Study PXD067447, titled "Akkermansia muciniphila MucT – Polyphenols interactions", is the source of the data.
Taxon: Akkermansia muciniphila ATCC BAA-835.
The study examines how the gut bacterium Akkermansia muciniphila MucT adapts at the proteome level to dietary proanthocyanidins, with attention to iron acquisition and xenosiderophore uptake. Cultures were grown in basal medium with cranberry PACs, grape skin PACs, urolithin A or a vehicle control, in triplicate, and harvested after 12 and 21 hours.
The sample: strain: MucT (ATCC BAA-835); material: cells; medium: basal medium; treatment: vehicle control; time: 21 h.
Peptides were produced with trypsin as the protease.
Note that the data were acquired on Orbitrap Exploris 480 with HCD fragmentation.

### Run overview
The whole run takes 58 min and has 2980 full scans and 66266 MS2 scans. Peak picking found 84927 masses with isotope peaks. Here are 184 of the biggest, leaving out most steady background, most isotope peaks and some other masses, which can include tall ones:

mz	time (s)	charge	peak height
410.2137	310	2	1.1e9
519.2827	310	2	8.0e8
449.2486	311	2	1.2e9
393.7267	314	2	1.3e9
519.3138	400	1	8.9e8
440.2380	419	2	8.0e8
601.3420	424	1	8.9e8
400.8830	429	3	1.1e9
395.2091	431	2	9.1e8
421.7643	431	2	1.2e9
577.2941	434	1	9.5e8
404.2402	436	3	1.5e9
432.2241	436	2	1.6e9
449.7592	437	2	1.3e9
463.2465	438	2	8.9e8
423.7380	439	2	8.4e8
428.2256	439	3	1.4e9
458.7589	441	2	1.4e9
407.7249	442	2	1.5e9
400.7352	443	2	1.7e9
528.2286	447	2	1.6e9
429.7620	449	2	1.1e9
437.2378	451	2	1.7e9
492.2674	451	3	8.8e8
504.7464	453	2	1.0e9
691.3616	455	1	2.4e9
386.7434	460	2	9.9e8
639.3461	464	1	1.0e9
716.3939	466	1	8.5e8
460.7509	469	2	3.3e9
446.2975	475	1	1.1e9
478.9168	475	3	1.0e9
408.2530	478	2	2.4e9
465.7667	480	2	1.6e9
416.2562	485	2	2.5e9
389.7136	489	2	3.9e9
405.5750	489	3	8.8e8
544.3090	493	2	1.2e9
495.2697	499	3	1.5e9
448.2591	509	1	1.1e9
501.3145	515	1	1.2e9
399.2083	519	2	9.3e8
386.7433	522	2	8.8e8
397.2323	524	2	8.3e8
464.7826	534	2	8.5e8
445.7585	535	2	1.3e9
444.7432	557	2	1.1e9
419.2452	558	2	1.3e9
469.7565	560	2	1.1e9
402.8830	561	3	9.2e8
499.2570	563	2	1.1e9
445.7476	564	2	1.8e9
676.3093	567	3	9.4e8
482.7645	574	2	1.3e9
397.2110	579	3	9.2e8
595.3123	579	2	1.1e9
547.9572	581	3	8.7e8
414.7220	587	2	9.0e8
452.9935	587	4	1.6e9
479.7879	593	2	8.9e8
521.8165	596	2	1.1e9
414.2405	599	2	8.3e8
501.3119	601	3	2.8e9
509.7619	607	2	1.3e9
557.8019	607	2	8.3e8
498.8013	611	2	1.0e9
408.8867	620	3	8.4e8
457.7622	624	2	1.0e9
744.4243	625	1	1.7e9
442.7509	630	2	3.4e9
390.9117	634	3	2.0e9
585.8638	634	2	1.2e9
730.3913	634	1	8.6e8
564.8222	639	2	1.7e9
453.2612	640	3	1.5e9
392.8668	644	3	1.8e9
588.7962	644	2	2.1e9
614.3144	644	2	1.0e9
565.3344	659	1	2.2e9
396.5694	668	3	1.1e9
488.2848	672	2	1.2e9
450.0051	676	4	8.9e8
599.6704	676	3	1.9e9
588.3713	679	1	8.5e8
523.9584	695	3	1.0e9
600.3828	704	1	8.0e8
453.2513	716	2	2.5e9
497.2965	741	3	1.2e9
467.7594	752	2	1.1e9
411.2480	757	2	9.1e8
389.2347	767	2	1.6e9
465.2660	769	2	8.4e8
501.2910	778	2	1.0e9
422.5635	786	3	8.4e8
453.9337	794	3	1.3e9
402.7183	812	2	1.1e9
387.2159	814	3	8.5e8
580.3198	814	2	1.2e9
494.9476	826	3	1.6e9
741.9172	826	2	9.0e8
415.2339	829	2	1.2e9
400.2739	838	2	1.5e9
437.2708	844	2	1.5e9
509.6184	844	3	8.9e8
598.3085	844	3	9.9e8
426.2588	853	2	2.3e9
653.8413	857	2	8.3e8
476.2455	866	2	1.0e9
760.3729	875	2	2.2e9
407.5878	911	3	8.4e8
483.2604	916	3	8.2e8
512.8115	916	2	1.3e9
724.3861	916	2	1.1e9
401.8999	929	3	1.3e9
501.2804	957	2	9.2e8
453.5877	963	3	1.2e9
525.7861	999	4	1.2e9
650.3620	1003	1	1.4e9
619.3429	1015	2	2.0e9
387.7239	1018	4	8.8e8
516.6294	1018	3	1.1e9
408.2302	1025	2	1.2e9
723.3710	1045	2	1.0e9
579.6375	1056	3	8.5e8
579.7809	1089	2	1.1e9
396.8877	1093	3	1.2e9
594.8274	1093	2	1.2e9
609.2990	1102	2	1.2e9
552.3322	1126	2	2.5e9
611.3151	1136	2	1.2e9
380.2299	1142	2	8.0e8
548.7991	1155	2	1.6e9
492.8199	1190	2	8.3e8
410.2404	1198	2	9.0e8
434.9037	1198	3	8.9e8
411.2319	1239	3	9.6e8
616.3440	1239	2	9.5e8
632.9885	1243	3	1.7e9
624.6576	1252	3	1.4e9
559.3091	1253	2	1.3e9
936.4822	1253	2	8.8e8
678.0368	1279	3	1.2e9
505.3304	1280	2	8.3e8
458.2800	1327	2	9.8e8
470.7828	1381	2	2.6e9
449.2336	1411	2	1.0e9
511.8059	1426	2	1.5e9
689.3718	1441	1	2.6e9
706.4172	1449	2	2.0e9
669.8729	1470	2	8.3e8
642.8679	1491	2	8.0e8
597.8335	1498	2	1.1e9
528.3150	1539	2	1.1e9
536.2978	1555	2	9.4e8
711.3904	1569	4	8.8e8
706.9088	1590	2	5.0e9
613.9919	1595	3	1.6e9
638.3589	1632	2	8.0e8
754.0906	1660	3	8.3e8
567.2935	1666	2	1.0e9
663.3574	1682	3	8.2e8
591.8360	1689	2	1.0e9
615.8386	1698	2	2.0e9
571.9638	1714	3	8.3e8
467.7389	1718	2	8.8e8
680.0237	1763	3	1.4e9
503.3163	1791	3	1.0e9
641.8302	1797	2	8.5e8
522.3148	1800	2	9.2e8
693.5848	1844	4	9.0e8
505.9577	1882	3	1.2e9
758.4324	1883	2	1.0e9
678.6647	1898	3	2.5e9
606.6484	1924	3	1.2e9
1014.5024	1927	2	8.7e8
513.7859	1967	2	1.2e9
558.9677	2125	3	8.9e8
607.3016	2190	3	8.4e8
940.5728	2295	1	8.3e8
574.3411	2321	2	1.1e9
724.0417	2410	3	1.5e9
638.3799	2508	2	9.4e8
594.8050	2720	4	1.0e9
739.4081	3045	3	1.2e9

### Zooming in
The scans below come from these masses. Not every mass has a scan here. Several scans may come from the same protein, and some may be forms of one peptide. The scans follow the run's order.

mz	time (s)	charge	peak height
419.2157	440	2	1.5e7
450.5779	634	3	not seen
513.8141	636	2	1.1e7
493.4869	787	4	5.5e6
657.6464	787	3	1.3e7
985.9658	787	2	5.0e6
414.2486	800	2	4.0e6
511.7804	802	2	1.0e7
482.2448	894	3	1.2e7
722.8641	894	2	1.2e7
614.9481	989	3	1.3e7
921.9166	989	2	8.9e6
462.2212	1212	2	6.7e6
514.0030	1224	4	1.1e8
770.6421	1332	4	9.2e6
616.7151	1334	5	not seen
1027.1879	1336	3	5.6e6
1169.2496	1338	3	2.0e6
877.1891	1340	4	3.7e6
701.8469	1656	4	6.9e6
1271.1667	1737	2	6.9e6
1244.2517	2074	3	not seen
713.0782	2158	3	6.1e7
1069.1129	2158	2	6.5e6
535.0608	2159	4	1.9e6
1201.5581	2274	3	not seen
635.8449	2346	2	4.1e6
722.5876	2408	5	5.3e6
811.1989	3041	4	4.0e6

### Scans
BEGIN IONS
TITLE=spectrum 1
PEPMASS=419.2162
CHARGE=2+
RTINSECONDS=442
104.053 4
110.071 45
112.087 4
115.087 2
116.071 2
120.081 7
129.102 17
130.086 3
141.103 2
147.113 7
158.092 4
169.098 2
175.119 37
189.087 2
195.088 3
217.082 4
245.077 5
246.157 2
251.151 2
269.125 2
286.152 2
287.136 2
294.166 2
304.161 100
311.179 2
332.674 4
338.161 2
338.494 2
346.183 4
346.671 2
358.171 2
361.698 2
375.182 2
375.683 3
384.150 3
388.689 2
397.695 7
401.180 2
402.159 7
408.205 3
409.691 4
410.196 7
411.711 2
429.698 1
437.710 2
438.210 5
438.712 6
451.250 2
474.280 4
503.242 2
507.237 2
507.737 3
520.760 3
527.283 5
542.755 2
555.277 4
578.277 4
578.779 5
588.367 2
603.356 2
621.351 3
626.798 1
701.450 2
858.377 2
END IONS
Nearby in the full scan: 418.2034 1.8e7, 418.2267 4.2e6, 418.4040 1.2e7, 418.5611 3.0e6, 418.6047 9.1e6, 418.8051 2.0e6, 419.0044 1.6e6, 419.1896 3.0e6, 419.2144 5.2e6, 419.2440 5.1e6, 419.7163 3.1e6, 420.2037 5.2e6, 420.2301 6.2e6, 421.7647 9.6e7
Identified fragments: 175.119: y1, 346.183: y3, 474.280: y4, 621.351: y5, 311.179: y5²⁺, 361.698: y6²⁺, 217.082: b2, 158.092: y1-NH3, 189.087: a2, 112.087: R-NH3 immonium, 120.081: F immonium
Interpretation: DTFKGNR
Confidence in the match: 0.80
Also possible: something unlisted (0.20)
Source protein: Cell division protein FtsA (ftsA, B2ULV3), if the peptide is right

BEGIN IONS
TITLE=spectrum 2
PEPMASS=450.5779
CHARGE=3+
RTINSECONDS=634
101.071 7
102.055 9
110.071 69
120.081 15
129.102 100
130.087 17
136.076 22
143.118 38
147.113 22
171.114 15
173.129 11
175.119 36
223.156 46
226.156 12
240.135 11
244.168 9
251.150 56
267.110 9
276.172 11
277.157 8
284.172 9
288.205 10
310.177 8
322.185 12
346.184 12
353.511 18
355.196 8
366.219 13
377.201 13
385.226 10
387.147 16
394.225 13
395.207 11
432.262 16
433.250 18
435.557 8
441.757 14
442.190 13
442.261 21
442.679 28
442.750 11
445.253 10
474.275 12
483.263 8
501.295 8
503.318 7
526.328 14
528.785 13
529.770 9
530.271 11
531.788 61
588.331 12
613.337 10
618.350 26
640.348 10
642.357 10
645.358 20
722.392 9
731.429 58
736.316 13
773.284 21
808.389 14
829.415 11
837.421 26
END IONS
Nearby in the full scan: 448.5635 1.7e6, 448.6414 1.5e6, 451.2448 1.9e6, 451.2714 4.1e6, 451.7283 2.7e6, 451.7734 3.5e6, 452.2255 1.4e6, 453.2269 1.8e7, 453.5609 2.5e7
Identified fragments: 175.119: y1, 346.184: y3, 474.275: y4, 722.392: y6, 837.421: y7, 483.263: y8²⁺, 531.788: y9²⁺, 588.331: y10²⁺, 120.081: F immonium
Interpretation: SSLPKDTFKGNR
Confidence in the match: 0.99
Source protein: Cell division protein FtsA (ftsA, B2ULV3)

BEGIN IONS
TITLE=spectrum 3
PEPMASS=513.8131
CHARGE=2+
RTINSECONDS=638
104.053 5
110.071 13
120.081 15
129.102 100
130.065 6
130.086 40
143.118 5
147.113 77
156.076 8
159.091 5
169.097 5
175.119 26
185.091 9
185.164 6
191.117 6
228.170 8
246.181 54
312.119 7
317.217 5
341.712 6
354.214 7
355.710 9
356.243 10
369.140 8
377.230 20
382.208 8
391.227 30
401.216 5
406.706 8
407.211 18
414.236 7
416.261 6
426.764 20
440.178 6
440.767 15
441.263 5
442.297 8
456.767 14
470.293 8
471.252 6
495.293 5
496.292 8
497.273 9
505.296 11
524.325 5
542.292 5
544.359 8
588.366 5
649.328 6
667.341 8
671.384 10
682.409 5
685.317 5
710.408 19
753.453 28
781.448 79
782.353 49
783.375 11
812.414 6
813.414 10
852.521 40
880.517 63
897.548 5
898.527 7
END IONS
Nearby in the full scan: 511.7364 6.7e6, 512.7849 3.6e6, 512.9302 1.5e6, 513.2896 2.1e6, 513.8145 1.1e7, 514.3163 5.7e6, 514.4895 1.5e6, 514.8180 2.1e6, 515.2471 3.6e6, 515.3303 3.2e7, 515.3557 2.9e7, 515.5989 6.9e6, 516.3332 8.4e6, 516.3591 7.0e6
Identified fragments: 147.113: y1, 246.181: y2, 317.217: y3, 671.384: y6, 356.243: b3, 524.325: b5, 710.408: b6, 355.710: b6²⁺, 781.448: b7, 391.227: b7²⁺, 880.517: b8, 440.767: b8²⁺, 129.102: y1-H2O, 130.086: y1-NH3, 228.170: y2-H2O, 753.453: a7, 852.521: a8, 505.296: precursor-NH3²⁺, 169.097: PA internal, 159.091: W immonium
Interpretation: AKRPAWAVK
Confidence in the match: 0.99
Source protein: Peptidase M22 glycoprotease (Amuc_1571, B2ULK5)

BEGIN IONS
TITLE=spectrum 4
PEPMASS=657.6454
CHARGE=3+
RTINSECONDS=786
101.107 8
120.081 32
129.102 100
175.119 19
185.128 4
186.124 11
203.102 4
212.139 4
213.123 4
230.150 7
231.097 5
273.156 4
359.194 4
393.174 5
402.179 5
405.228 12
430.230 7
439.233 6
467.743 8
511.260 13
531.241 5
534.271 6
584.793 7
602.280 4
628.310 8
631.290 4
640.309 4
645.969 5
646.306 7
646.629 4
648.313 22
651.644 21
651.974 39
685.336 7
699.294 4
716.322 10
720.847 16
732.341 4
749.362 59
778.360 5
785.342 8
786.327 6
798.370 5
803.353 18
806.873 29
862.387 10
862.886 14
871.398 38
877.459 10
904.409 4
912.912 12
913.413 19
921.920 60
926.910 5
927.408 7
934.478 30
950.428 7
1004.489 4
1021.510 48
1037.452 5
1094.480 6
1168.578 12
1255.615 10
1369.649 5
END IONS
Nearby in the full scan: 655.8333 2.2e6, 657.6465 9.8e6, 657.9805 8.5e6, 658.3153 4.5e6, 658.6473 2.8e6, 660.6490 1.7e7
Identified fragments: 175.119: y1, 405.228: y3, 534.271: y4, 648.313: y5, 749.362: y6, 877.459: y7, 439.233: y7²⁺, 934.478: y8, 467.743: y8²⁺, 1021.510: y9, 511.260: y9²⁺, 1168.578: y10, 584.793: y10²⁺, 1255.615: y11, 628.310: y11²⁺, 1369.649: y12, 685.336: y12²⁺, 720.847: y13²⁺, 778.360: y14²⁺, 806.873: y15²⁺, 871.398: y16²⁺, 921.920: y17²⁺, 230.150: b2, 359.194: b3, 531.241: b5, 602.280: b6, 716.322: b7, 803.353: b8, 402.179: b8²⁺, 950.428: b9, 1037.452: b10, 1094.480: b11, 631.290: y5-NH3, 732.341: y6-NH3, 430.230: y7-H2O²⁺, 1004.489: y9-NH3, 862.387: y16-H2O²⁺, 862.886: y16-NH3²⁺, 912.912: y17-H2O²⁺, 913.413: y17-NH3²⁺, 212.139: b2-H2O, 213.123: b2-NH3, 699.294: b7-NH3, 785.342: b8-H2O, 786.327: b8-NH3, 393.174: b8-H2O²⁺, 101.107: a1, 651.644: precursor-H2O³⁺, 651.974: precursor-NH3³⁺, 186.124: GK internal, 203.102: TE-CO internal, 231.097: TE internal, 273.156: SGK internal, 120.081: F immonium
Interpretation: KTEGDANSFSGKTNEMVR
Confidence in the match: 0.99
Source protein: Cell division protein FtsA (ftsA, B2ULV3)

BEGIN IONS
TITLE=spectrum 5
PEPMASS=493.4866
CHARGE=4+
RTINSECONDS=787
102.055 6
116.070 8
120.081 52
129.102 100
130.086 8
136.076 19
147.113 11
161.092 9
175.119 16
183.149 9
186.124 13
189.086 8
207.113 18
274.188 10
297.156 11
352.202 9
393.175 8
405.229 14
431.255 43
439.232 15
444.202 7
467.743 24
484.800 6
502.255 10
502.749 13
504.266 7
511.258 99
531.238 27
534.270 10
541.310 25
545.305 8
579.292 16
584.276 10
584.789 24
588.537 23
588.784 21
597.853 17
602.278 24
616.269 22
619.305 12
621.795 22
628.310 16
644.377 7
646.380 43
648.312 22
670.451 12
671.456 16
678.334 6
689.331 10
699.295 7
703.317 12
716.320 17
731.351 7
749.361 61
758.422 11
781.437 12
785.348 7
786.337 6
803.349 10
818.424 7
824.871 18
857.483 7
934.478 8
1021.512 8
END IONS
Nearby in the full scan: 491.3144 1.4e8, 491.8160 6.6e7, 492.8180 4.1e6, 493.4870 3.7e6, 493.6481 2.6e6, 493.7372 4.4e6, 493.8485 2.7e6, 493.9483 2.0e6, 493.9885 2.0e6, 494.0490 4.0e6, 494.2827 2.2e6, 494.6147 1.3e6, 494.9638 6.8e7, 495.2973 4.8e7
Same neutral mass as scan 4, at another charge and at about the same time. Recurring here: scan 4's y6, y7²⁺, y8, y8²⁺, y9, y9²⁺, y10²⁺ and y11²⁺.
Identified fragments: 175.119: y1, 274.188: y2, 405.229: y3, 534.270: y4, 648.312: y5, 749.361: y6, 439.232: y7²⁺, 934.478: y8, 467.743: y8²⁺, 1021.512: y9, 511.258: y9²⁺, 584.789: y10²⁺, 628.310: y11²⁺, 531.238: b5, 602.278: b6, 716.320: b7, 803.349: b8, 731.351: y6-H2O, 502.255: y9-H2O²⁺, 502.749: y9-NH3²⁺, 619.305: y11-H2O²⁺, 699.295: b7-NH3, 785.348: b8-H2O, 393.175: b8-H2O²⁺, 186.124: GK internal, 102.055: E immonium, 120.081: F immonium
Interpretation: KTEGDANSFSGKTNEMVR
Confidence in the match: 0.99
Source protein: Cell division protein FtsA (ftsA, B2ULV3)

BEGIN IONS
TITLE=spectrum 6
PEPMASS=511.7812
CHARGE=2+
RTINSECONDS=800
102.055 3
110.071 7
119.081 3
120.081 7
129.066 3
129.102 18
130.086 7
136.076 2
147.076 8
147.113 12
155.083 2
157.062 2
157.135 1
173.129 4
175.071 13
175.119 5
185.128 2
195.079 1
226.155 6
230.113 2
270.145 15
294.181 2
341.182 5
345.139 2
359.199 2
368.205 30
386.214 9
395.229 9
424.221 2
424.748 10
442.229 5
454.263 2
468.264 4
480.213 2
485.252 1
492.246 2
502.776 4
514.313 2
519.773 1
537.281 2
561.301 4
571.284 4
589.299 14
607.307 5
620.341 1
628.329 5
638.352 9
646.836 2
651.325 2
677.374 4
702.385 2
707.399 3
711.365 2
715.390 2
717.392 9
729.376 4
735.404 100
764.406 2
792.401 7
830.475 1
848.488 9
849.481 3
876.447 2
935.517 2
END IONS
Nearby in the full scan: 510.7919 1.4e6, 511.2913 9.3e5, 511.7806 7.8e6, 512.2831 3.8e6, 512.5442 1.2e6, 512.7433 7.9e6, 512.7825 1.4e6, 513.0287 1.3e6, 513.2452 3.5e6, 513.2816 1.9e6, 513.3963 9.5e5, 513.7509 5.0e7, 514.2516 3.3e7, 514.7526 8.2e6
Compared with scan 2, this peptide measures about 327.16 Da lighter. Moved by the same mass, divided by the ion's charge: scan 2's y4 to 147.113 (y1 here), y6 to 395.229 (y3 here), y9²⁺ to 368.205 (y6²⁺ here), y10²⁺ to 424.748 (y7²⁺ here).
Identified fragments: 147.113: y1, 294.181: y2, 395.229: y3, 638.352: y5, 735.404: y6, 368.205: y6²⁺, 848.488: y7, 424.748: y7²⁺, 935.517: y8, 468.264: y8²⁺, 175.071: b2, 628.329: b6, 729.376: b7, 876.447: b8, 129.102: y1-H2O, 130.086: y1-NH3, 492.246: y4-H2O, 620.341: y5-H2O, 717.392: y6-H2O, 359.199: y6-H2O²⁺, 830.475: y7-H2O, 157.062: b2-H2O, 270.145: b3-H2O, 711.365: b7-H2O, 147.076: a2, 502.776: precursor-H2O²⁺, 226.155: PK internal, 341.182: PKD internal, 442.229: PKDT internal, 454.263: LPKD internal, 589.299: PKDTF internal, 120.081: F immonium
Interpretation: SSLPKDTFK
Confidence in the match: 0.99
Source protein: Cell division protein FtsA (ftsA, B2ULV3)

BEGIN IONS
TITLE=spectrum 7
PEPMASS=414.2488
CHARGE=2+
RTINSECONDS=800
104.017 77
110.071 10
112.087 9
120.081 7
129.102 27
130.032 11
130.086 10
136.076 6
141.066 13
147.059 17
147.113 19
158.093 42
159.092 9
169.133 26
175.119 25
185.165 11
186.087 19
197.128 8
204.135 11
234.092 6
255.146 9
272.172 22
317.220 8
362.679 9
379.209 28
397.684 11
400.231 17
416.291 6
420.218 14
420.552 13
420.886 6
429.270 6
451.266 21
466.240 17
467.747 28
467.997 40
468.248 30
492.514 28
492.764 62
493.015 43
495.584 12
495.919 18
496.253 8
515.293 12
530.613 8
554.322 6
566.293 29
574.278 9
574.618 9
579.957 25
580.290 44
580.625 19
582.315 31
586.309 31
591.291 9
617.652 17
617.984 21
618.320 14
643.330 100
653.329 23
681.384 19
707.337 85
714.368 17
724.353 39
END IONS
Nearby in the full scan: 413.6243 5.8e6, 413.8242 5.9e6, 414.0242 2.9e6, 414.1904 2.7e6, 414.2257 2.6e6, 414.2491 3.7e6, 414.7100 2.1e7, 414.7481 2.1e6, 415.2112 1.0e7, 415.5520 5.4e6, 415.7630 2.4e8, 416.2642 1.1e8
Against scan 3, this peptide measures about 199.13 Da lighter. Recurring here: scan 3's y1 and y3. Shifted by that mass: scan 3's b7 to 582.315 (b5 here), b8 to 681.384 (b6 here).
Identified fragments: 147.113: y1, 317.220: y3, 582.315: b5, 681.384: b6, 129.102: y1-H2O, 130.086: y1-NH3, 554.322: a5, 112.087: R-NH3 immonium, 159.092: W immonium
Interpretation: RPAWAVK
Confidence in the match: 0.85
Also possible: something unlisted (0.15)
Source protein: Peptidase M22 glycoprotease (Amuc_1571, B2ULK5)
Probably mixed in: NAGWQPR [z=2] - 175.119: y1, 186.087: b2, 272.172: y2, 400.231: y3, 586.309: y4, 643.330: y5, 714.368: y6

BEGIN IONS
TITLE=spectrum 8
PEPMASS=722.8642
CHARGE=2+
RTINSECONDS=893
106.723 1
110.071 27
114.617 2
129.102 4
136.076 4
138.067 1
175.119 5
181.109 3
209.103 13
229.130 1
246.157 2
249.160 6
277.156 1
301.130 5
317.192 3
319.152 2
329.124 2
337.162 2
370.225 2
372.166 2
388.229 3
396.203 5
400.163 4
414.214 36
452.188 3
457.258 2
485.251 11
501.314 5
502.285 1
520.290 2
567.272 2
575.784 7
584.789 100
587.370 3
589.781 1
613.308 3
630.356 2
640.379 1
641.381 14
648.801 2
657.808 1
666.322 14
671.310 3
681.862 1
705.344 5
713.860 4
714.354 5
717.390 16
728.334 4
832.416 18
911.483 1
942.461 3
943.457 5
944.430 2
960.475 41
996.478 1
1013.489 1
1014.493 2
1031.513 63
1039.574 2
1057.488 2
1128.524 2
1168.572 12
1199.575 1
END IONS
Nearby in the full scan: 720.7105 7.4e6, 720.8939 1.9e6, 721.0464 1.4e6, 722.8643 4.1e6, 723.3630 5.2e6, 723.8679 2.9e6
Identified fragments: 175.119: y1, 246.157: y2, 317.192: y3, 388.229: y4, 501.314: y5, 630.356: y6, 717.390: y7, 832.416: y8, 960.475: y9, 1031.513: y10, 1168.572: y11, 584.789: y11²⁺, 666.322: y12²⁺, 277.156: b2, 414.214: b3, 485.251: b4, 613.308: b5, 728.334: b6, 1057.488: b9, 1128.524: b10, 1199.575: b11, 229.130: y2-NH3, 942.461: y9-H2O, 943.457: y9-NH3, 1014.493: y10-NH3, 575.784: y11-H2O²⁺, 657.808: y12-NH3²⁺, 396.203: b3-H2O, 249.160: a2, 457.258: a4, 713.860: precursor-H2O²⁺, 714.354: precursor-NH3²⁺, 181.109: HA-CO internal, 209.103: HA internal, 301.130: YH internal, 337.162: HAQ internal, 372.166: YHA internal, 452.188: HAQD internal, 110.071: H immonium, 136.076: Y immonium
Interpretation: LYHAQDSELAAAR
Confidence in the match: 0.99
Source protein: Acetyltransferase (Amuc_0384, B2UNB1)

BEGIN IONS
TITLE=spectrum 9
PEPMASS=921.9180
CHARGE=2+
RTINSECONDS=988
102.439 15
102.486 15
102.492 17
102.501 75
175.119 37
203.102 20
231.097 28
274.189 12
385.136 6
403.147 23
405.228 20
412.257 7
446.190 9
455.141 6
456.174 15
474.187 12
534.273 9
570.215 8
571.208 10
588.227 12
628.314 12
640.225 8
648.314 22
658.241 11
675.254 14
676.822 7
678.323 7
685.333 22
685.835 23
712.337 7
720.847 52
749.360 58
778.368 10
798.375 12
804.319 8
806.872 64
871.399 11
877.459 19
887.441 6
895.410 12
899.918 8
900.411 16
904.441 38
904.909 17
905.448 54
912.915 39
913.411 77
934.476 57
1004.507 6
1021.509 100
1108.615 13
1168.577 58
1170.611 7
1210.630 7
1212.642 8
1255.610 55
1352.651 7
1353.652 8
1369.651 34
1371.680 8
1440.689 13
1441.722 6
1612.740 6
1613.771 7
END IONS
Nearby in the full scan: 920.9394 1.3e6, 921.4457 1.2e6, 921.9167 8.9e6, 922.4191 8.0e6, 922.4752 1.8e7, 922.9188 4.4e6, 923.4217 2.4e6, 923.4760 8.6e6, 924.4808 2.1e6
Compared with scan 4, the neutral mass is about 128.09 Da lighter. Recurring here: scan 4's y11, y11²⁺, y12, y12²⁺, y13²⁺, y14²⁺, y15²⁺ and y16²⁺. Shifted by that mass: scan 4's b3 to 231.097 (b2 here), b5 to 403.147 (b4 here), b6 to 474.187 (b5 here), b7 to 588.227 (b6 here), b8 to 675.254 (b7 here).
Identified fragments: 175.119: y1, 274.189: y2, 405.228: y3, 534.273: y4, 648.314: y5, 749.360: y6, 877.459: y7, 934.476: y8, 1021.509: y9, 1168.577: y10, 1255.610: y11, 628.314: y11²⁺, 1369.651: y12, 685.333: y12²⁺, 1440.689: y13, 720.847: y13²⁺, 778.368: y14²⁺, 1612.740: y15, 806.872: y15²⁺, 871.399: y16²⁺, 231.097: b2, 403.147: b4, 474.187: b5, 588.227: b6, 675.254: b7, 676.822: y12-NH3²⁺, 712.337: y13-NH3²⁺, 385.136: b4-H2O, 456.174: b5-H2O, 570.215: b6-H2O, 804.319: b8-H2O, 203.102: a2, 446.190: a5, 912.915: precursor-H2O²⁺, 913.411: precursor-NH3²⁺, 685.835: y12²⁺ M+1
Interpretation: TEGDANSFSGKTNEMVR
Confidence in the match: 0.99
Source protein: Cell division protein FtsA (ftsA, B2ULV3)

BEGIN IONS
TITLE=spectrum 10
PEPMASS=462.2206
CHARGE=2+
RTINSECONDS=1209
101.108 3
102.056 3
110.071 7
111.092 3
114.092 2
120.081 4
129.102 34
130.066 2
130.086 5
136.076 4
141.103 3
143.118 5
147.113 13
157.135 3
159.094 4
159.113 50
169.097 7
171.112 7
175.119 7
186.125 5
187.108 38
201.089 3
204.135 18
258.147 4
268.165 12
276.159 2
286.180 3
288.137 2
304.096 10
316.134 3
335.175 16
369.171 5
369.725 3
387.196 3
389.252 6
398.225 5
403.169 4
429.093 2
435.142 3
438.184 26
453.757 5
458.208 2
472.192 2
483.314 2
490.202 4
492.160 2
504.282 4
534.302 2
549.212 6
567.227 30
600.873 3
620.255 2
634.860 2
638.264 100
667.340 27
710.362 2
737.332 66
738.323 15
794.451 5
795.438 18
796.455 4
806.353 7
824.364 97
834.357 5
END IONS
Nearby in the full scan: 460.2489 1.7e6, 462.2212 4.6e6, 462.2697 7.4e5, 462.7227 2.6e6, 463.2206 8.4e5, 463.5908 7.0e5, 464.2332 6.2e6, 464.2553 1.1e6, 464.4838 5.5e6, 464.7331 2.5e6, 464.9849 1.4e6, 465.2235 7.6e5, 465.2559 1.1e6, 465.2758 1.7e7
Identified fragments: 147.113: y1, 204.135: y2, 335.175: y3, 438.184: y4, 567.227: y5, 638.264: y6, 737.332: y7, 369.171: y7²⁺, 824.364: y8, 187.108: b2, 129.102: y1-H2O, 130.086: y1-NH3, 186.125: y2-H2O, 549.212: y5-H2O, 620.255: y6-H2O, 806.353: y8-H2O, 169.097: b2-H2O, 268.165: b3-H2O, 159.113: a2, 143.118: VA-CO internal, 171.112: VA internal, 201.089: AE internal, 258.147: SVA internal, 304.096: AEC internal, 101.108: K immonium, 102.056: E immonium
Interpretation: VSVAECMGK
Confidence in the match: 0.99
Source protein: Peptidase M22 glycoprotease (Amuc_1571, B2ULK5)

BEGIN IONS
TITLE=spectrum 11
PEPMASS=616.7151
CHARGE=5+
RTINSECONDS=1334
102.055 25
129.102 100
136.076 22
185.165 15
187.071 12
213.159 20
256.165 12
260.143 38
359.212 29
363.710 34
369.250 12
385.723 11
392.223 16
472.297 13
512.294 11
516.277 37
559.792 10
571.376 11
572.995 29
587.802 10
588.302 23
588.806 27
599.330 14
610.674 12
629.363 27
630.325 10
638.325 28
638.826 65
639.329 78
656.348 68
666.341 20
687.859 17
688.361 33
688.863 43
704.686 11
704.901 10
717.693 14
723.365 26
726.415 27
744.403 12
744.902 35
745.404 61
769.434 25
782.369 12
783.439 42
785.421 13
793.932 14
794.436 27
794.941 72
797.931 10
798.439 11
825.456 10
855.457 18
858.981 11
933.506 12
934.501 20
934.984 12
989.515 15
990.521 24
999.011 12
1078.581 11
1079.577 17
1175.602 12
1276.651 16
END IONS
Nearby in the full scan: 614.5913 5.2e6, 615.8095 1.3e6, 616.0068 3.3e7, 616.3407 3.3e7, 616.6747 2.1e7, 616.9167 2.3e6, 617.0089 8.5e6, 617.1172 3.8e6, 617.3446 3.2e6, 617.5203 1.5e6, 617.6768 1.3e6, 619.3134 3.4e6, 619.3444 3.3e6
Identified fragments: 516.277: y5, 629.363: y6, 726.415: y7, 363.710: y7²⁺, 783.439: y8, 392.223: y8²⁺, 704.901: b12²⁺, 797.931: b13²⁺, 855.457: b14²⁺, 934.501: b16²⁺, 999.011: b17²⁺, 666.341: b17³⁺, 723.365: b19³⁺, 129.102: y1-H2O, 102.055: E immonium, 798.439: b13²⁺ M+1
Interpretation: VVRPVTEKDREVWDTGENGEGPLSQGPK
Confidence in the match: 0.90
Source protein: Acetyltransferase (Amuc_0384, B2UNB1)
Probably mixed in: MKVLVTGGAGYIGSHTVR [z=3] - 260.143: b2, 359.212: b3, 472.297: b4, 512.294: y4, 599.330: y5, 656.348: y6, 769.434: y7, 989.515: y9

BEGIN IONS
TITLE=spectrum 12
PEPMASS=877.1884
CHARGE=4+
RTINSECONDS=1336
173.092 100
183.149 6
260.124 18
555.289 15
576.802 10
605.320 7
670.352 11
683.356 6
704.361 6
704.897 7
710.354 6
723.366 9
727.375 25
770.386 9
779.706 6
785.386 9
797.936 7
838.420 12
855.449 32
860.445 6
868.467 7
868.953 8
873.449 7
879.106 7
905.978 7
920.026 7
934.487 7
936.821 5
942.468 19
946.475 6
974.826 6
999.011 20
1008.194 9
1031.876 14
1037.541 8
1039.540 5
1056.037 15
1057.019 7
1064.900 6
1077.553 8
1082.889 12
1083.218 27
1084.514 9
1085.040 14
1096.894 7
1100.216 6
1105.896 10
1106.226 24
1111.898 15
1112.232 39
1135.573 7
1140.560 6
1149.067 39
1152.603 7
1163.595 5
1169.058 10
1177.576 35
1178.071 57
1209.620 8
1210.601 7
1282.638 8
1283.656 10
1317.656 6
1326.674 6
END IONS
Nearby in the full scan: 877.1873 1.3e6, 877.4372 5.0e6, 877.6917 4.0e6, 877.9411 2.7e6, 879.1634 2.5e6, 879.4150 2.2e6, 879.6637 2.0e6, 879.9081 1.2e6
Against scan 11, this peptide measures about 426.19 Da heavier. The peaks in common include scan 11's b12²⁺, b13²⁺, b16²⁺, b17²⁺ and b19³⁺. Moved by the same mass, divided by the ion's charge: scan 11's y5 to 942.468 (y10 here), y7 to 1152.603 (y12 here), y7²⁺ to 576.802 (y12²⁺ here), y8 to 1209.620 (y13 here), y8²⁺ to 605.320 (y13²⁺ here).
Identified fragments: 173.092: y2, 260.124: y3, 670.352: y7, 727.375: y8, 855.449: y9, 942.468: y10, 1152.603: y12, 576.802: y12²⁺, 1209.620: y13, 605.320: y13²⁺, 704.897: b12²⁺, 797.936: b13²⁺, 905.978: b15²⁺, 934.487: b16²⁺, 999.011: b17²⁺, 1056.037: b18²⁺, 704.361: b18³⁺, 723.366: b19³⁺, 1149.067: b20²⁺, 1177.576: b21²⁺, 785.386: b21³⁺, 1282.638: b23²⁺, 1082.889: b30³⁺, 1111.898: b31³⁺, 555.289: y6-H2O, 710.354: y8-NH3, 838.420: y9-NH3, 1037.541: y11-H2O, 1135.573: y12-NH3, 1140.560: b20-NH3²⁺, 1169.058: b21-NH3²⁺, 1317.656: b24-NH3²⁺, 1083.218: b30³⁺ M+1, 1112.232: b31³⁺ M+1, 1178.071: b21²⁺ M+1
Interpretation: VVRPVTEKDREVWDTGENGEGPLSQGPKANSPG
Confidence in the match: 0.90
Source protein: Acetyltransferase (Amuc_0384, B2UNB1)

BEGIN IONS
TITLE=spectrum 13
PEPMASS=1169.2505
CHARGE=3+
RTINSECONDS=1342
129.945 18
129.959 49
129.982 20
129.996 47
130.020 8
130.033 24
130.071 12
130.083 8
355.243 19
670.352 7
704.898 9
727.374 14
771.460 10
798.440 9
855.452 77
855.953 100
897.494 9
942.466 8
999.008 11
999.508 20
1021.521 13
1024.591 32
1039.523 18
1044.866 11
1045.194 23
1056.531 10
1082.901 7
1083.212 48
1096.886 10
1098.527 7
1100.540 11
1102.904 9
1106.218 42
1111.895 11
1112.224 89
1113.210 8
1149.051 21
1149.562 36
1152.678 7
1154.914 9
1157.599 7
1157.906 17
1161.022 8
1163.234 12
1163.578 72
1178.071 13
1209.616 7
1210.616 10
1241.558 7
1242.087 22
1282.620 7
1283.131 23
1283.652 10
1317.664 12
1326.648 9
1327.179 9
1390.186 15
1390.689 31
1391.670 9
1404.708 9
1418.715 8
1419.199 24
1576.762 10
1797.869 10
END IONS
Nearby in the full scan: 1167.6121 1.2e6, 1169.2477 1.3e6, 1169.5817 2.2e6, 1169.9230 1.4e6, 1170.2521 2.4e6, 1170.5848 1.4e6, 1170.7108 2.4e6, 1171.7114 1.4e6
Same neutral mass as scan 12, at another charge and at about the same time. Shared peaks include that scan's b12²⁺, b17²⁺, b20²⁺, y7, y8, y10 and y13.
Identified fragments: 670.352: y7, 727.374: y8, 942.466: y10, 1209.616: y13, 355.243: b3, 1024.591: b9, 704.898: b12²⁺, 855.452: b14²⁺, 999.008: b17²⁺, 1149.051: b20²⁺, 1390.186: b25²⁺, 1418.715: b26²⁺, 1163.234: precursor-H2O³⁺, 1163.578: precursor-NH3³⁺, 855.953: b14²⁺ M+1, 999.508: b17²⁺ M+1, 1149.562: b20²⁺ M+1, 1210.616: y13 M+1, 1390.689: b25²⁺ M+1
Interpretation: VVRPVTEKDREVWDTGENGEGPLSQGPKANSPG
Confidence in the match: 0.90
Source protein: Acetyltransferase (Amuc_0384, B2UNB1)

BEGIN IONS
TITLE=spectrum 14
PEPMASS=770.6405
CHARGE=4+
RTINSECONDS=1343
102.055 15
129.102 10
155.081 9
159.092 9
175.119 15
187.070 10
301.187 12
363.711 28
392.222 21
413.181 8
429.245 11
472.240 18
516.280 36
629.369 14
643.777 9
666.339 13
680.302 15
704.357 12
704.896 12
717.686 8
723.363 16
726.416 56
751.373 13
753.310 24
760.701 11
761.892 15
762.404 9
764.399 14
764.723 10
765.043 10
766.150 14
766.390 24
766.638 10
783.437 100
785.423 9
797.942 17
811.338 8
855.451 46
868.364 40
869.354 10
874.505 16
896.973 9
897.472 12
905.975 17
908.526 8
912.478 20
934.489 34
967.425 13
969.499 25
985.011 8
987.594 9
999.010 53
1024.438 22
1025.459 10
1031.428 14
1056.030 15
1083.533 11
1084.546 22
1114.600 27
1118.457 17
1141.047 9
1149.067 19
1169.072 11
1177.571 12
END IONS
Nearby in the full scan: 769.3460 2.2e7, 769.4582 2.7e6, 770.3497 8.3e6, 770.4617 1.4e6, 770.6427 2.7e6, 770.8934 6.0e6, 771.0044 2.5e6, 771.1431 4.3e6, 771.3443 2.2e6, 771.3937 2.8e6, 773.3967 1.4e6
The same neutral mass as scan 11, in a different charge state and at about the same time. Recurring here: that scan's b17³⁺, b19³⁺, y5, y6, y7, y7²⁺, y8 and y8²⁺.
Identified fragments: 301.187: y3, 429.245: y4, 516.280: y5, 629.369: y6, 726.416: y7, 363.711: y7²⁺, 783.437: y8, 392.222: y8²⁺, 912.478: y9, 969.499: y10, 1083.533: y11, 704.896: b12²⁺, 797.942: b13²⁺, 855.451: b14²⁺, 905.975: b15²⁺, 934.489: b16²⁺, 999.010: b17²⁺, 666.339: b17³⁺, 1056.030: b18²⁺, 704.357: b18³⁺, 1084.546: b19²⁺, 723.363: b19³⁺, 1149.067: b20²⁺, 1177.571: b21²⁺, 129.102: y1-H2O, 1141.047: y21-H2O²⁺, 896.973: b15-H2O²⁺, 897.472: b15-NH3²⁺, 1169.072: b21-NH3²⁺, 155.081: GP internal, 187.070: GE internal, 102.055: E immonium, 159.092: W immonium
Interpretation: VVRPVTEKDREVWDTGENGEGPLSQGPK
Confidence in the match: 0.99
Source protein: Acetyltransferase (Amuc_0384, B2UNB1)

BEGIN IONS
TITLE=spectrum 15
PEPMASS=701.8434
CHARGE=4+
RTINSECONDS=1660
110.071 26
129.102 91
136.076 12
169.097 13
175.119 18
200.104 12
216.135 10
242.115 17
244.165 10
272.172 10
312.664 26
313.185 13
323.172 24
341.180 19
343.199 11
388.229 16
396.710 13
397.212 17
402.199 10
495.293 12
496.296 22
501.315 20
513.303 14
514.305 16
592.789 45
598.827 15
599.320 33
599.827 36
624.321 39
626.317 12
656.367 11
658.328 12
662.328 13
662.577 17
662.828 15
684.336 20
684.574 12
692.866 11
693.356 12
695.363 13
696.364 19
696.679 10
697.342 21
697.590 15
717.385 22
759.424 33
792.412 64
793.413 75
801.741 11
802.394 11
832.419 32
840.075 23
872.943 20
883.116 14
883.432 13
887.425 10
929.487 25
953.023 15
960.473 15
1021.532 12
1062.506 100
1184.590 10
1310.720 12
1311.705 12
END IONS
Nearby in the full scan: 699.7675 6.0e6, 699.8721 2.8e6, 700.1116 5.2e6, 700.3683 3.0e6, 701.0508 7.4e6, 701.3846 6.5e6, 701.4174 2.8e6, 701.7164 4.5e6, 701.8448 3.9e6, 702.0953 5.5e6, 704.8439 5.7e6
Relative to scan 8, this peptide measures about 1359.63 Da heavier. The peaks in common include scan 8's y1, y4, y5, y7, y8 and y9.
Identified fragments: 175.119: y1, 388.229: y4, 501.315: y5, 717.385: y7, 832.419: y8, 960.473: y9, 872.943: y16²⁺, 929.487: y17²⁺, 801.741: y21³⁺, 840.075: y22³⁺, 662.328: y23⁴⁺, 402.199: b4, 887.425: b15²⁺, 658.328: b17³⁺, 792.412: y14-NH3²⁺, 697.342: precursor-H2O⁴⁺, 697.590: precursor-NH3⁴⁺, 110.071: H immonium, 136.076: Y immonium, 662.577: y23⁴⁺ M+1, 662.828: y23⁴⁺ M+2
Interpretation: ASKDWNNMLSGRLYHAQDSELAAAR
Confidence in the match: 0.90
Source protein: Acetyltransferase (Amuc_0384, B2UNB1)

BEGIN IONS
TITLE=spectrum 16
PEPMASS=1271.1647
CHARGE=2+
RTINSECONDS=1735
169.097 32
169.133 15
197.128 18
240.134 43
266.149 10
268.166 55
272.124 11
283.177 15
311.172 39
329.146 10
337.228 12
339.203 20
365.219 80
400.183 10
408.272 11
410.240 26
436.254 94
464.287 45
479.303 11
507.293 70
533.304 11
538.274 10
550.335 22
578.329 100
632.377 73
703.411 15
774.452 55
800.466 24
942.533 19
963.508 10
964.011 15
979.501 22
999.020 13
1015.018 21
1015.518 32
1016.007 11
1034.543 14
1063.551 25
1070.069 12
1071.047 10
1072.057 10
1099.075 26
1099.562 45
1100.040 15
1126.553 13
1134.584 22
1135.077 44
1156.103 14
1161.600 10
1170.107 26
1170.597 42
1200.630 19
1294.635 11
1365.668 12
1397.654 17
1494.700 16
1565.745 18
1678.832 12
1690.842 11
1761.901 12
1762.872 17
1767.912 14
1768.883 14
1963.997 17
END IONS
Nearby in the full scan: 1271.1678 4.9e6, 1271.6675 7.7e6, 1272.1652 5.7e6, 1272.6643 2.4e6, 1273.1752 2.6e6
Identified fragments: no assignments
Interpretation: none found

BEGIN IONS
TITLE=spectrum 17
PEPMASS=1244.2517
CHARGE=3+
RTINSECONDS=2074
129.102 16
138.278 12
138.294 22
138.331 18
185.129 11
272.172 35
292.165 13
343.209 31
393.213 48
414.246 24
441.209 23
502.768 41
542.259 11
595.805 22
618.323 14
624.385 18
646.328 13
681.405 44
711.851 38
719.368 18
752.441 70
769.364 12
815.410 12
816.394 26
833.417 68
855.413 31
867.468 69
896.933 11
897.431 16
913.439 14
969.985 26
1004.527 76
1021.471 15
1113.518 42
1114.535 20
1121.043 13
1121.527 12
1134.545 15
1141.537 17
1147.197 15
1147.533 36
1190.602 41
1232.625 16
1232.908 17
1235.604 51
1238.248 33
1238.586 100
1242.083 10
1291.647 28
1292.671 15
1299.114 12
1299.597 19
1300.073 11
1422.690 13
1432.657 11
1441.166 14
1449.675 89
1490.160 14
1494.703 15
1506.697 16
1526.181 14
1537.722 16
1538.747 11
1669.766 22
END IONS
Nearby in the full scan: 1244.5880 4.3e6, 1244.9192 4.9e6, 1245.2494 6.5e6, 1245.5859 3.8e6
Identified fragments: 272.172: y2, 343.209: y3, 414.246: y4, 624.385: y6, 681.405: y7, 752.441: y8, 867.468: y9, 1004.527: y10, 502.768: y10²⁺, 1190.602: y11, 595.805: y11²⁺, 1291.647: y12, 646.328: y12²⁺, 1422.690: y13, 711.851: y13²⁺, 1537.722: y14, 769.364: y14²⁺, 855.413: y16²⁺, 1121.043: y21²⁺, 1242.083: y23²⁺, 1299.114: y24²⁺, 1449.675: y27²⁺, 1506.697: y28²⁺, 1669.766: y31²⁺, 1113.518: y31³⁺, 1147.197: y32³⁺, 292.165: b2, 393.213: b3, 618.323: b5, 719.368: b6, 833.417: b7, 1134.545: b10, 897.431: b16²⁺, 1432.657: b25²⁺, 1490.160: b26²⁺, 1441.166: y27-NH3²⁺, 815.410: b7-H2O, 816.394: b7-NH3, 913.439: b8-NH3, 1238.248: precursor-H2O³⁺, 1238.586: precursor-NH3³⁺, 185.129: IA internal, 441.209: PQTN internal, 1147.533: y32³⁺ M+1
Interpretation: KYTPQTNPGFNNQSLCLDTADMTWHDAGPIAAPR
Confidence in the match: 0.99
Source protein: Kelch repeat-containing protein (Amuc_1425, B2UKX4)

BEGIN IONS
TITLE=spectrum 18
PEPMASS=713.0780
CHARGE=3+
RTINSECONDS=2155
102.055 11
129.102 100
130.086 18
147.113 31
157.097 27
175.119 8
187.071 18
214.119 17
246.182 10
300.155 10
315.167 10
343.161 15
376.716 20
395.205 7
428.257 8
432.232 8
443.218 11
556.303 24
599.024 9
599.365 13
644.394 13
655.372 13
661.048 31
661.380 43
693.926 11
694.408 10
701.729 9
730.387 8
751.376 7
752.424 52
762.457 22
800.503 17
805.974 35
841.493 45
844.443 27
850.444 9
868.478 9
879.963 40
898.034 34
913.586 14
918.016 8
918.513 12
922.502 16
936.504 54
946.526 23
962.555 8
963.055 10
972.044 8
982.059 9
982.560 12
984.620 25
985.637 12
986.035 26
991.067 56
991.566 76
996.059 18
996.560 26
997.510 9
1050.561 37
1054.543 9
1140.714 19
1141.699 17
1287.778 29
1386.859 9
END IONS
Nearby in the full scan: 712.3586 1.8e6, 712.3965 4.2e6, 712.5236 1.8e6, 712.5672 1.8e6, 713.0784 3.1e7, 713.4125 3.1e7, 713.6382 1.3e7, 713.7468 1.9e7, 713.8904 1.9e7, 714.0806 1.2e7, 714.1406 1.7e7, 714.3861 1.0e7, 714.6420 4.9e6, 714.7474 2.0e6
Identified fragments: 147.113: y1, 246.182: y2, 800.503: y7, 913.586: y8, 984.620: y9, 1140.714: y11, 1287.778: y12, 644.394: y12²⁺, 1386.859: y13, 693.926: y13²⁺, 762.457: y14²⁺, 805.974: y15²⁺, 841.493: y16²⁺, 898.034: y17²⁺, 962.555: y18²⁺, 991.067: y19²⁺, 661.048: y19³⁺, 157.097: b2, 214.119: b3, 343.161: b4, 751.376: b8, 850.444: b9, 997.510: b10, 1054.543: b11, 946.526: b19²⁺, 996.059: b20²⁺, 130.086: y1-NH3, 982.059: y19-H2O²⁺, 982.560: y19-NH3²⁺, 129.102: a2, 315.167: a4, 187.071: GE internal, 300.155: GEL internal, 395.205: ASHV internal, 102.055: E immonium, 661.380: y19³⁺ M+1, 963.055: y18²⁺ M+1, 991.566: y19²⁺ M+1, 996.560: b20²⁺ M+1
Interpretation: GVGELASHVFGVAISRPTLVK
Confidence in the match: 0.99
Source protein: Cell division protein FtsA (ftsA, B2ULV3)

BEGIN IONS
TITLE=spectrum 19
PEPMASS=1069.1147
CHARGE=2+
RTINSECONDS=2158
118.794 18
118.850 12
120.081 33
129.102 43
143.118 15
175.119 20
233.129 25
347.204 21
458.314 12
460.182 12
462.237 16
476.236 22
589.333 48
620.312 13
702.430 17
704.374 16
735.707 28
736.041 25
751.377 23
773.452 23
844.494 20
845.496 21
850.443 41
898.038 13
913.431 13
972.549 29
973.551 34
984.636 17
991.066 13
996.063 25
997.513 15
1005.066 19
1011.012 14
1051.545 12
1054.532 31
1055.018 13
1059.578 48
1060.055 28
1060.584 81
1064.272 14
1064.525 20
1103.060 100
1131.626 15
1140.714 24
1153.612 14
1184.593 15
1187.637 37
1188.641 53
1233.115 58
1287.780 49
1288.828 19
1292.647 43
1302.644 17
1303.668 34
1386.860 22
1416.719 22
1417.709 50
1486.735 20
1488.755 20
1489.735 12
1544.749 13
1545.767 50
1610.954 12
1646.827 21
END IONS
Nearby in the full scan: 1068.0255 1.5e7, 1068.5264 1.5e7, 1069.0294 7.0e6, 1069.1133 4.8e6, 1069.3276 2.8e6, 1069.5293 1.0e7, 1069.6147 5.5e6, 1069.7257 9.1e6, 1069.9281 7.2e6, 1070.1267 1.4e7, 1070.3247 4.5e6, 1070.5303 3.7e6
Same neutral mass as scan 18, at another charge and at about the same time. Recurring here: scan 18's b11, b20²⁺, y9, y11, y12, y13, y17²⁺ and y19²⁺.
Identified fragments: 984.636: y9, 1140.714: y11, 1287.780: y12, 1386.860: y13, 1610.954: y15, 898.038: y17²⁺, 991.066: y19²⁺, 751.377: b8, 850.443: b9, 997.513: b10, 1054.532: b11, 1153.612: b12, 996.063: b20²⁺, 129.102: a2, 1060.584: precursor-NH3²⁺, 120.081: F immonium
Interpretation: GVGELASHVFGVAISRPTLVK
Confidence in the match: 0.90
Source protein: Cell division protein FtsA (ftsA, B2ULV3)
Probably mixed in: GIDGFTGANDGASGAAAILETAR [z=2] - 175.119: y1, 347.204: y3, 589.333: y5, 773.452: y7, 844.494: y8, 972.549: y10, 1059.578: y11, 1187.637: y13, 1416.719: y15

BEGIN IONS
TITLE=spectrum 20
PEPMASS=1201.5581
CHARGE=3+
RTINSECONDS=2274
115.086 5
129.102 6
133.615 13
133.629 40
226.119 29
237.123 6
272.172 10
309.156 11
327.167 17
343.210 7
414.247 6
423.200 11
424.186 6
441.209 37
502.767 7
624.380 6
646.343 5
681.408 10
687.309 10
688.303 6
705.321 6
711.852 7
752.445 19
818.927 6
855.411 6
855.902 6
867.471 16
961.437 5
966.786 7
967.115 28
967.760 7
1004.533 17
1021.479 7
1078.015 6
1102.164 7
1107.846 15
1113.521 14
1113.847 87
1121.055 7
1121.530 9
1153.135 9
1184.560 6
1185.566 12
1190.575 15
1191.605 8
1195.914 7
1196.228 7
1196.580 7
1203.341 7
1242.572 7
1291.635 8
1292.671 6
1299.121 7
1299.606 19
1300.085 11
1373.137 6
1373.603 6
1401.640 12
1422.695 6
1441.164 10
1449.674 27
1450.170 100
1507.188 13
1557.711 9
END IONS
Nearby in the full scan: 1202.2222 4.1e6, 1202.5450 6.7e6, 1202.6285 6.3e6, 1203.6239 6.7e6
Against scan 17, the neutral mass is about 128.08 Da lighter. The peaks in common include scan 17's y9, y10, y10²⁺, y13, y13²⁺, y16²⁺, y27²⁺ and y31³⁺. Moved by the same mass: that scan's b7 to 705.321 (b6 here).
Identified fragments: 272.172: y2, 343.210: y3, 414.247: y4, 624.380: y6, 681.408: y7, 752.445: y8, 867.471: y9, 1004.533: y10, 502.767: y10²⁺, 1422.695: y13, 711.852: y13²⁺, 855.411: y16²⁺, 1449.674: y27²⁺, 1113.521: y31³⁺, 705.321: b6, 1441.164: y27-NH3²⁺, 687.309: b6-H2O, 688.303: b6-NH3, 237.123: a2, 226.119: AGP internal, 309.156: TPQ-H2O internal, 327.167: TPQ internal, 441.209: PQTN internal
Interpretation: YTPQTNPGFNNQSLCLDTADMTWHDAGPIAAPR
Confidence in the match: 0.90
Source protein: Kelch repeat-containing protein (Amuc_1425, B2UKX4)

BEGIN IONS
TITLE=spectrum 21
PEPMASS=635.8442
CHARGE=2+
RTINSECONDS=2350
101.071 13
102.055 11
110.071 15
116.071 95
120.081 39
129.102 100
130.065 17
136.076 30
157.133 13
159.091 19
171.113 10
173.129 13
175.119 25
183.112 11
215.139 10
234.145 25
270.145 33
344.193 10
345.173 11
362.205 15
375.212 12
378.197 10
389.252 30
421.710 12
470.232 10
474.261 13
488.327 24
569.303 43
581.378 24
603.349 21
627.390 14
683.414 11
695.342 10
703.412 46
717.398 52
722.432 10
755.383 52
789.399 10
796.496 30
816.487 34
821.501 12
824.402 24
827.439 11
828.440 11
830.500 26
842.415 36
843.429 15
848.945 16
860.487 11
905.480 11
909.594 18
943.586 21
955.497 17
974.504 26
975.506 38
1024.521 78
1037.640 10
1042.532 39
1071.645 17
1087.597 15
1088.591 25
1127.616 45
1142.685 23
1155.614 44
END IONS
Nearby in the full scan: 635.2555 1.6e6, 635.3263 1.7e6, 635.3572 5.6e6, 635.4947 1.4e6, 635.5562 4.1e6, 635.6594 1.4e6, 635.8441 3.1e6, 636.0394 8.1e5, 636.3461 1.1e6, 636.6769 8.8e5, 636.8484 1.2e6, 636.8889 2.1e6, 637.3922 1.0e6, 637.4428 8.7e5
Identified fragments: 116.071: y1, 470.232: b4, 569.303: b5, 755.383: b6, 378.197: b6²⁺, 842.415: b7, 421.710: b7²⁺, 955.497: b8, 1042.532: b9, 1155.614: b10, 824.402: b7-H2O, 1024.521: b9-H2O, 1127.616: a10, 102.055: E immonium, 159.091: W immonium
Interpretation: RSPEVWSISLP
Confidence in the match: 0.99
Source protein: Kelch repeat-containing protein (Amuc_1425, B2UKX4)

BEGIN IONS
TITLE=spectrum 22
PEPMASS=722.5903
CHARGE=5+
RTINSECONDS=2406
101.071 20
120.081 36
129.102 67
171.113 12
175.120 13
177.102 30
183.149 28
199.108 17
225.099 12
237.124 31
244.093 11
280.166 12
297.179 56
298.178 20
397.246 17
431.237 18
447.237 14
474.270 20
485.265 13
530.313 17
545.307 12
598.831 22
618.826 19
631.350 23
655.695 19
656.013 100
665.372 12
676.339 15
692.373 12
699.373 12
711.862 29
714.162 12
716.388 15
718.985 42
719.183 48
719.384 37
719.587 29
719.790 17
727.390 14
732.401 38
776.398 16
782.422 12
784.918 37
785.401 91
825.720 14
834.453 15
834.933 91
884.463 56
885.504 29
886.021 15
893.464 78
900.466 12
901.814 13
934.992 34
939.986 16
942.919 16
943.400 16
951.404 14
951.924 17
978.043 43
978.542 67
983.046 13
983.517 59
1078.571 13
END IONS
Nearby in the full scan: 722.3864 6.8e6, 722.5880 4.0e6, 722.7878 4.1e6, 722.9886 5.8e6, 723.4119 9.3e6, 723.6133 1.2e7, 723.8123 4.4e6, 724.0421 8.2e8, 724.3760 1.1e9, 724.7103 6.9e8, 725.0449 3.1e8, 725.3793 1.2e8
Identified fragments: no assignments
Interpretation: unknown

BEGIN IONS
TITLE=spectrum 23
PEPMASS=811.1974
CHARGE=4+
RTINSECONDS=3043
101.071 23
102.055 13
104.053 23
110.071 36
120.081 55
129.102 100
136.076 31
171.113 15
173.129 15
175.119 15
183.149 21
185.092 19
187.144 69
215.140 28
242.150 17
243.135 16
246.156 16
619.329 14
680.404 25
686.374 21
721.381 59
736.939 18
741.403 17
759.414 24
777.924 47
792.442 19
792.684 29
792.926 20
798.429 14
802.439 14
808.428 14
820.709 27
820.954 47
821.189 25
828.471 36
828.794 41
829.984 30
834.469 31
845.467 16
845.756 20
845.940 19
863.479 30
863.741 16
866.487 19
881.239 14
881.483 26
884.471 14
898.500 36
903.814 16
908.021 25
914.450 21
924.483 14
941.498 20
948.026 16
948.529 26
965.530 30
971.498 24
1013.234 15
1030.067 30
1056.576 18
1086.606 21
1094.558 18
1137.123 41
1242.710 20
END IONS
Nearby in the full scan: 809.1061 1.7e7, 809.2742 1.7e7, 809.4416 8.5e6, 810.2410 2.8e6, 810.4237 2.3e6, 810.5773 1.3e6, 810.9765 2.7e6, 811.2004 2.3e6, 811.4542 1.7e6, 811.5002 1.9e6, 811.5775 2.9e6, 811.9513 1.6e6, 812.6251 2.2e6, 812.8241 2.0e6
Identified fragments: 175.119: y1, 680.404: y14²⁺, 736.939: y15²⁺, 829.984: y16²⁺, 908.021: y18²⁺, 965.530: y19²⁺, 1030.067: y20²⁺, 1086.606: y21²⁺, 1137.123: y22²⁺, 828.471: y24³⁺, 759.414: b7, 741.403: b7-H2O, 1094.558: b21-NH3²⁺, 101.071: a1, 102.055: E immonium, 110.071: H immonium, 120.081: F immonium
Interpretation: QGLEFALPITIEDGVWIGGHAVIAPGVRIGR
Confidence in the match: 0.90
Source protein: Acetyltransferase (Amuc_0384, B2UNB1)

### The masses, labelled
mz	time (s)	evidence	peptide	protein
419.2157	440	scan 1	DTFKGNR (uncertain)	ftsA, if the peptide is right
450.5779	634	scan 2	SSLPKDTFKGNR	ftsA
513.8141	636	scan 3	AKRPAWAVK	Peptidase M22 glycoprotease (B2ULK5)
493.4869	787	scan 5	KTEGDANSFSGKTNEMVR	ftsA
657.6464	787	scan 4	KTEGDANSFSGKTNEMVR	ftsA
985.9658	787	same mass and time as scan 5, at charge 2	KTEGDANSFSGKTNEMVR	ftsA
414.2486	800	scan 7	RPAWAVK	Peptidase M22 glycoprotease (B2ULK5)
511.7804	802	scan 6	SSLPKDTFK	ftsA
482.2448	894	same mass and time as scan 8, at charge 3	LYHAQDSELAAAR	Acetyltransferase (B2UNB1)
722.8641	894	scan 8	LYHAQDSELAAAR	Acetyltransferase (B2UNB1)
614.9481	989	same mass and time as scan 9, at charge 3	TEGDANSFSGKTNEMVR	ftsA
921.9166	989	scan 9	TEGDANSFSGKTNEMVR	ftsA
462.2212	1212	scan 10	VSVAECMGK	Peptidase M22 glycoprotease (B2ULK5)
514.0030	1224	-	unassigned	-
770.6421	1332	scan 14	VVRPVTEKDREVWDTGENGEGPLSQGPK	Acetyltransferase (B2UNB1)
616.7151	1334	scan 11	VVRPVTEKDREVWDTGENGEGPLSQGPK	Acetyltransferase (B2UNB1)
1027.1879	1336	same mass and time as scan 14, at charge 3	VVRPVTEKDREVWDTGENGEGPLSQGPK	Acetyltransferase (B2UNB1)
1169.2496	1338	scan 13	VVRPVTEKDREVWDTGENGEGPLSQGPKANSPG	Acetyltransferase (B2UNB1)
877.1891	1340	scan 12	VVRPVTEKDREVWDTGENGEGPLSQGPKANSPG	Acetyltransferase (B2UNB1)
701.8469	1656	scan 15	ASKDWNNMLSGRLYHAQDSELAAAR	Acetyltransferase (B2UNB1)
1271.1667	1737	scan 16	unassigned	-
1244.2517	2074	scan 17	KYTPQTNPGFNNQSLCLDTADMTWHDAGPIAAPR	Kelch repeat-containing protein (B2UKX4)
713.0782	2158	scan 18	GVGELASHVFGVAISRPTLVK	ftsA
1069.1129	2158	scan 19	GVGELASHVFGVAISRPTLVK	ftsA
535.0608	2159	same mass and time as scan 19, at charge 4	GVGELASHVFGVAISRPTLVK	ftsA
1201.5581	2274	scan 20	YTPQTNPGFNNQSLCLDTADMTWHDAGPIAAPR	Kelch repeat-containing protein (B2UKX4)
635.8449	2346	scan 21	RSPEVWSISLP	Kelch repeat-containing protein (B2UKX4)
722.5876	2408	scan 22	unassigned	-
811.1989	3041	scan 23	QGLEFALPITIEDGVWIGGHAVIAPGVRIGR	Acetyltransferase (B2UNB1)

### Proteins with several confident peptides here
- Scans 2, 4, 5, 6, 9, 18 and 19: 5 peptides of Cell division protein FtsA (ftsA, B2ULV3). These scans cover residues 258-275, 309-320 and 335-355 of its 403 residues. Scan 1 may belong here too.
- Scans 3, 7 and 10: 3 peptides of Peptidase M22 glycoprotease (Amuc_1571, B2ULK5). These scans cover residues 141-149 and 213-221 of its 222 residues.
- Scans 8, 11, 12, 13, 14, 15 and 23: 5 peptides of Acetyltransferase (Amuc_0384, B2UNB1). These scans cover residues 2-26, 124-154 and 181-213 of its 213 residues.
- Scans 17, 20 and 21: 3 peptides of Kelch repeat-containing protein (Amuc_1425, B2UKX4). These scans cover residues 260-293 and 317-327 of its 327 residues.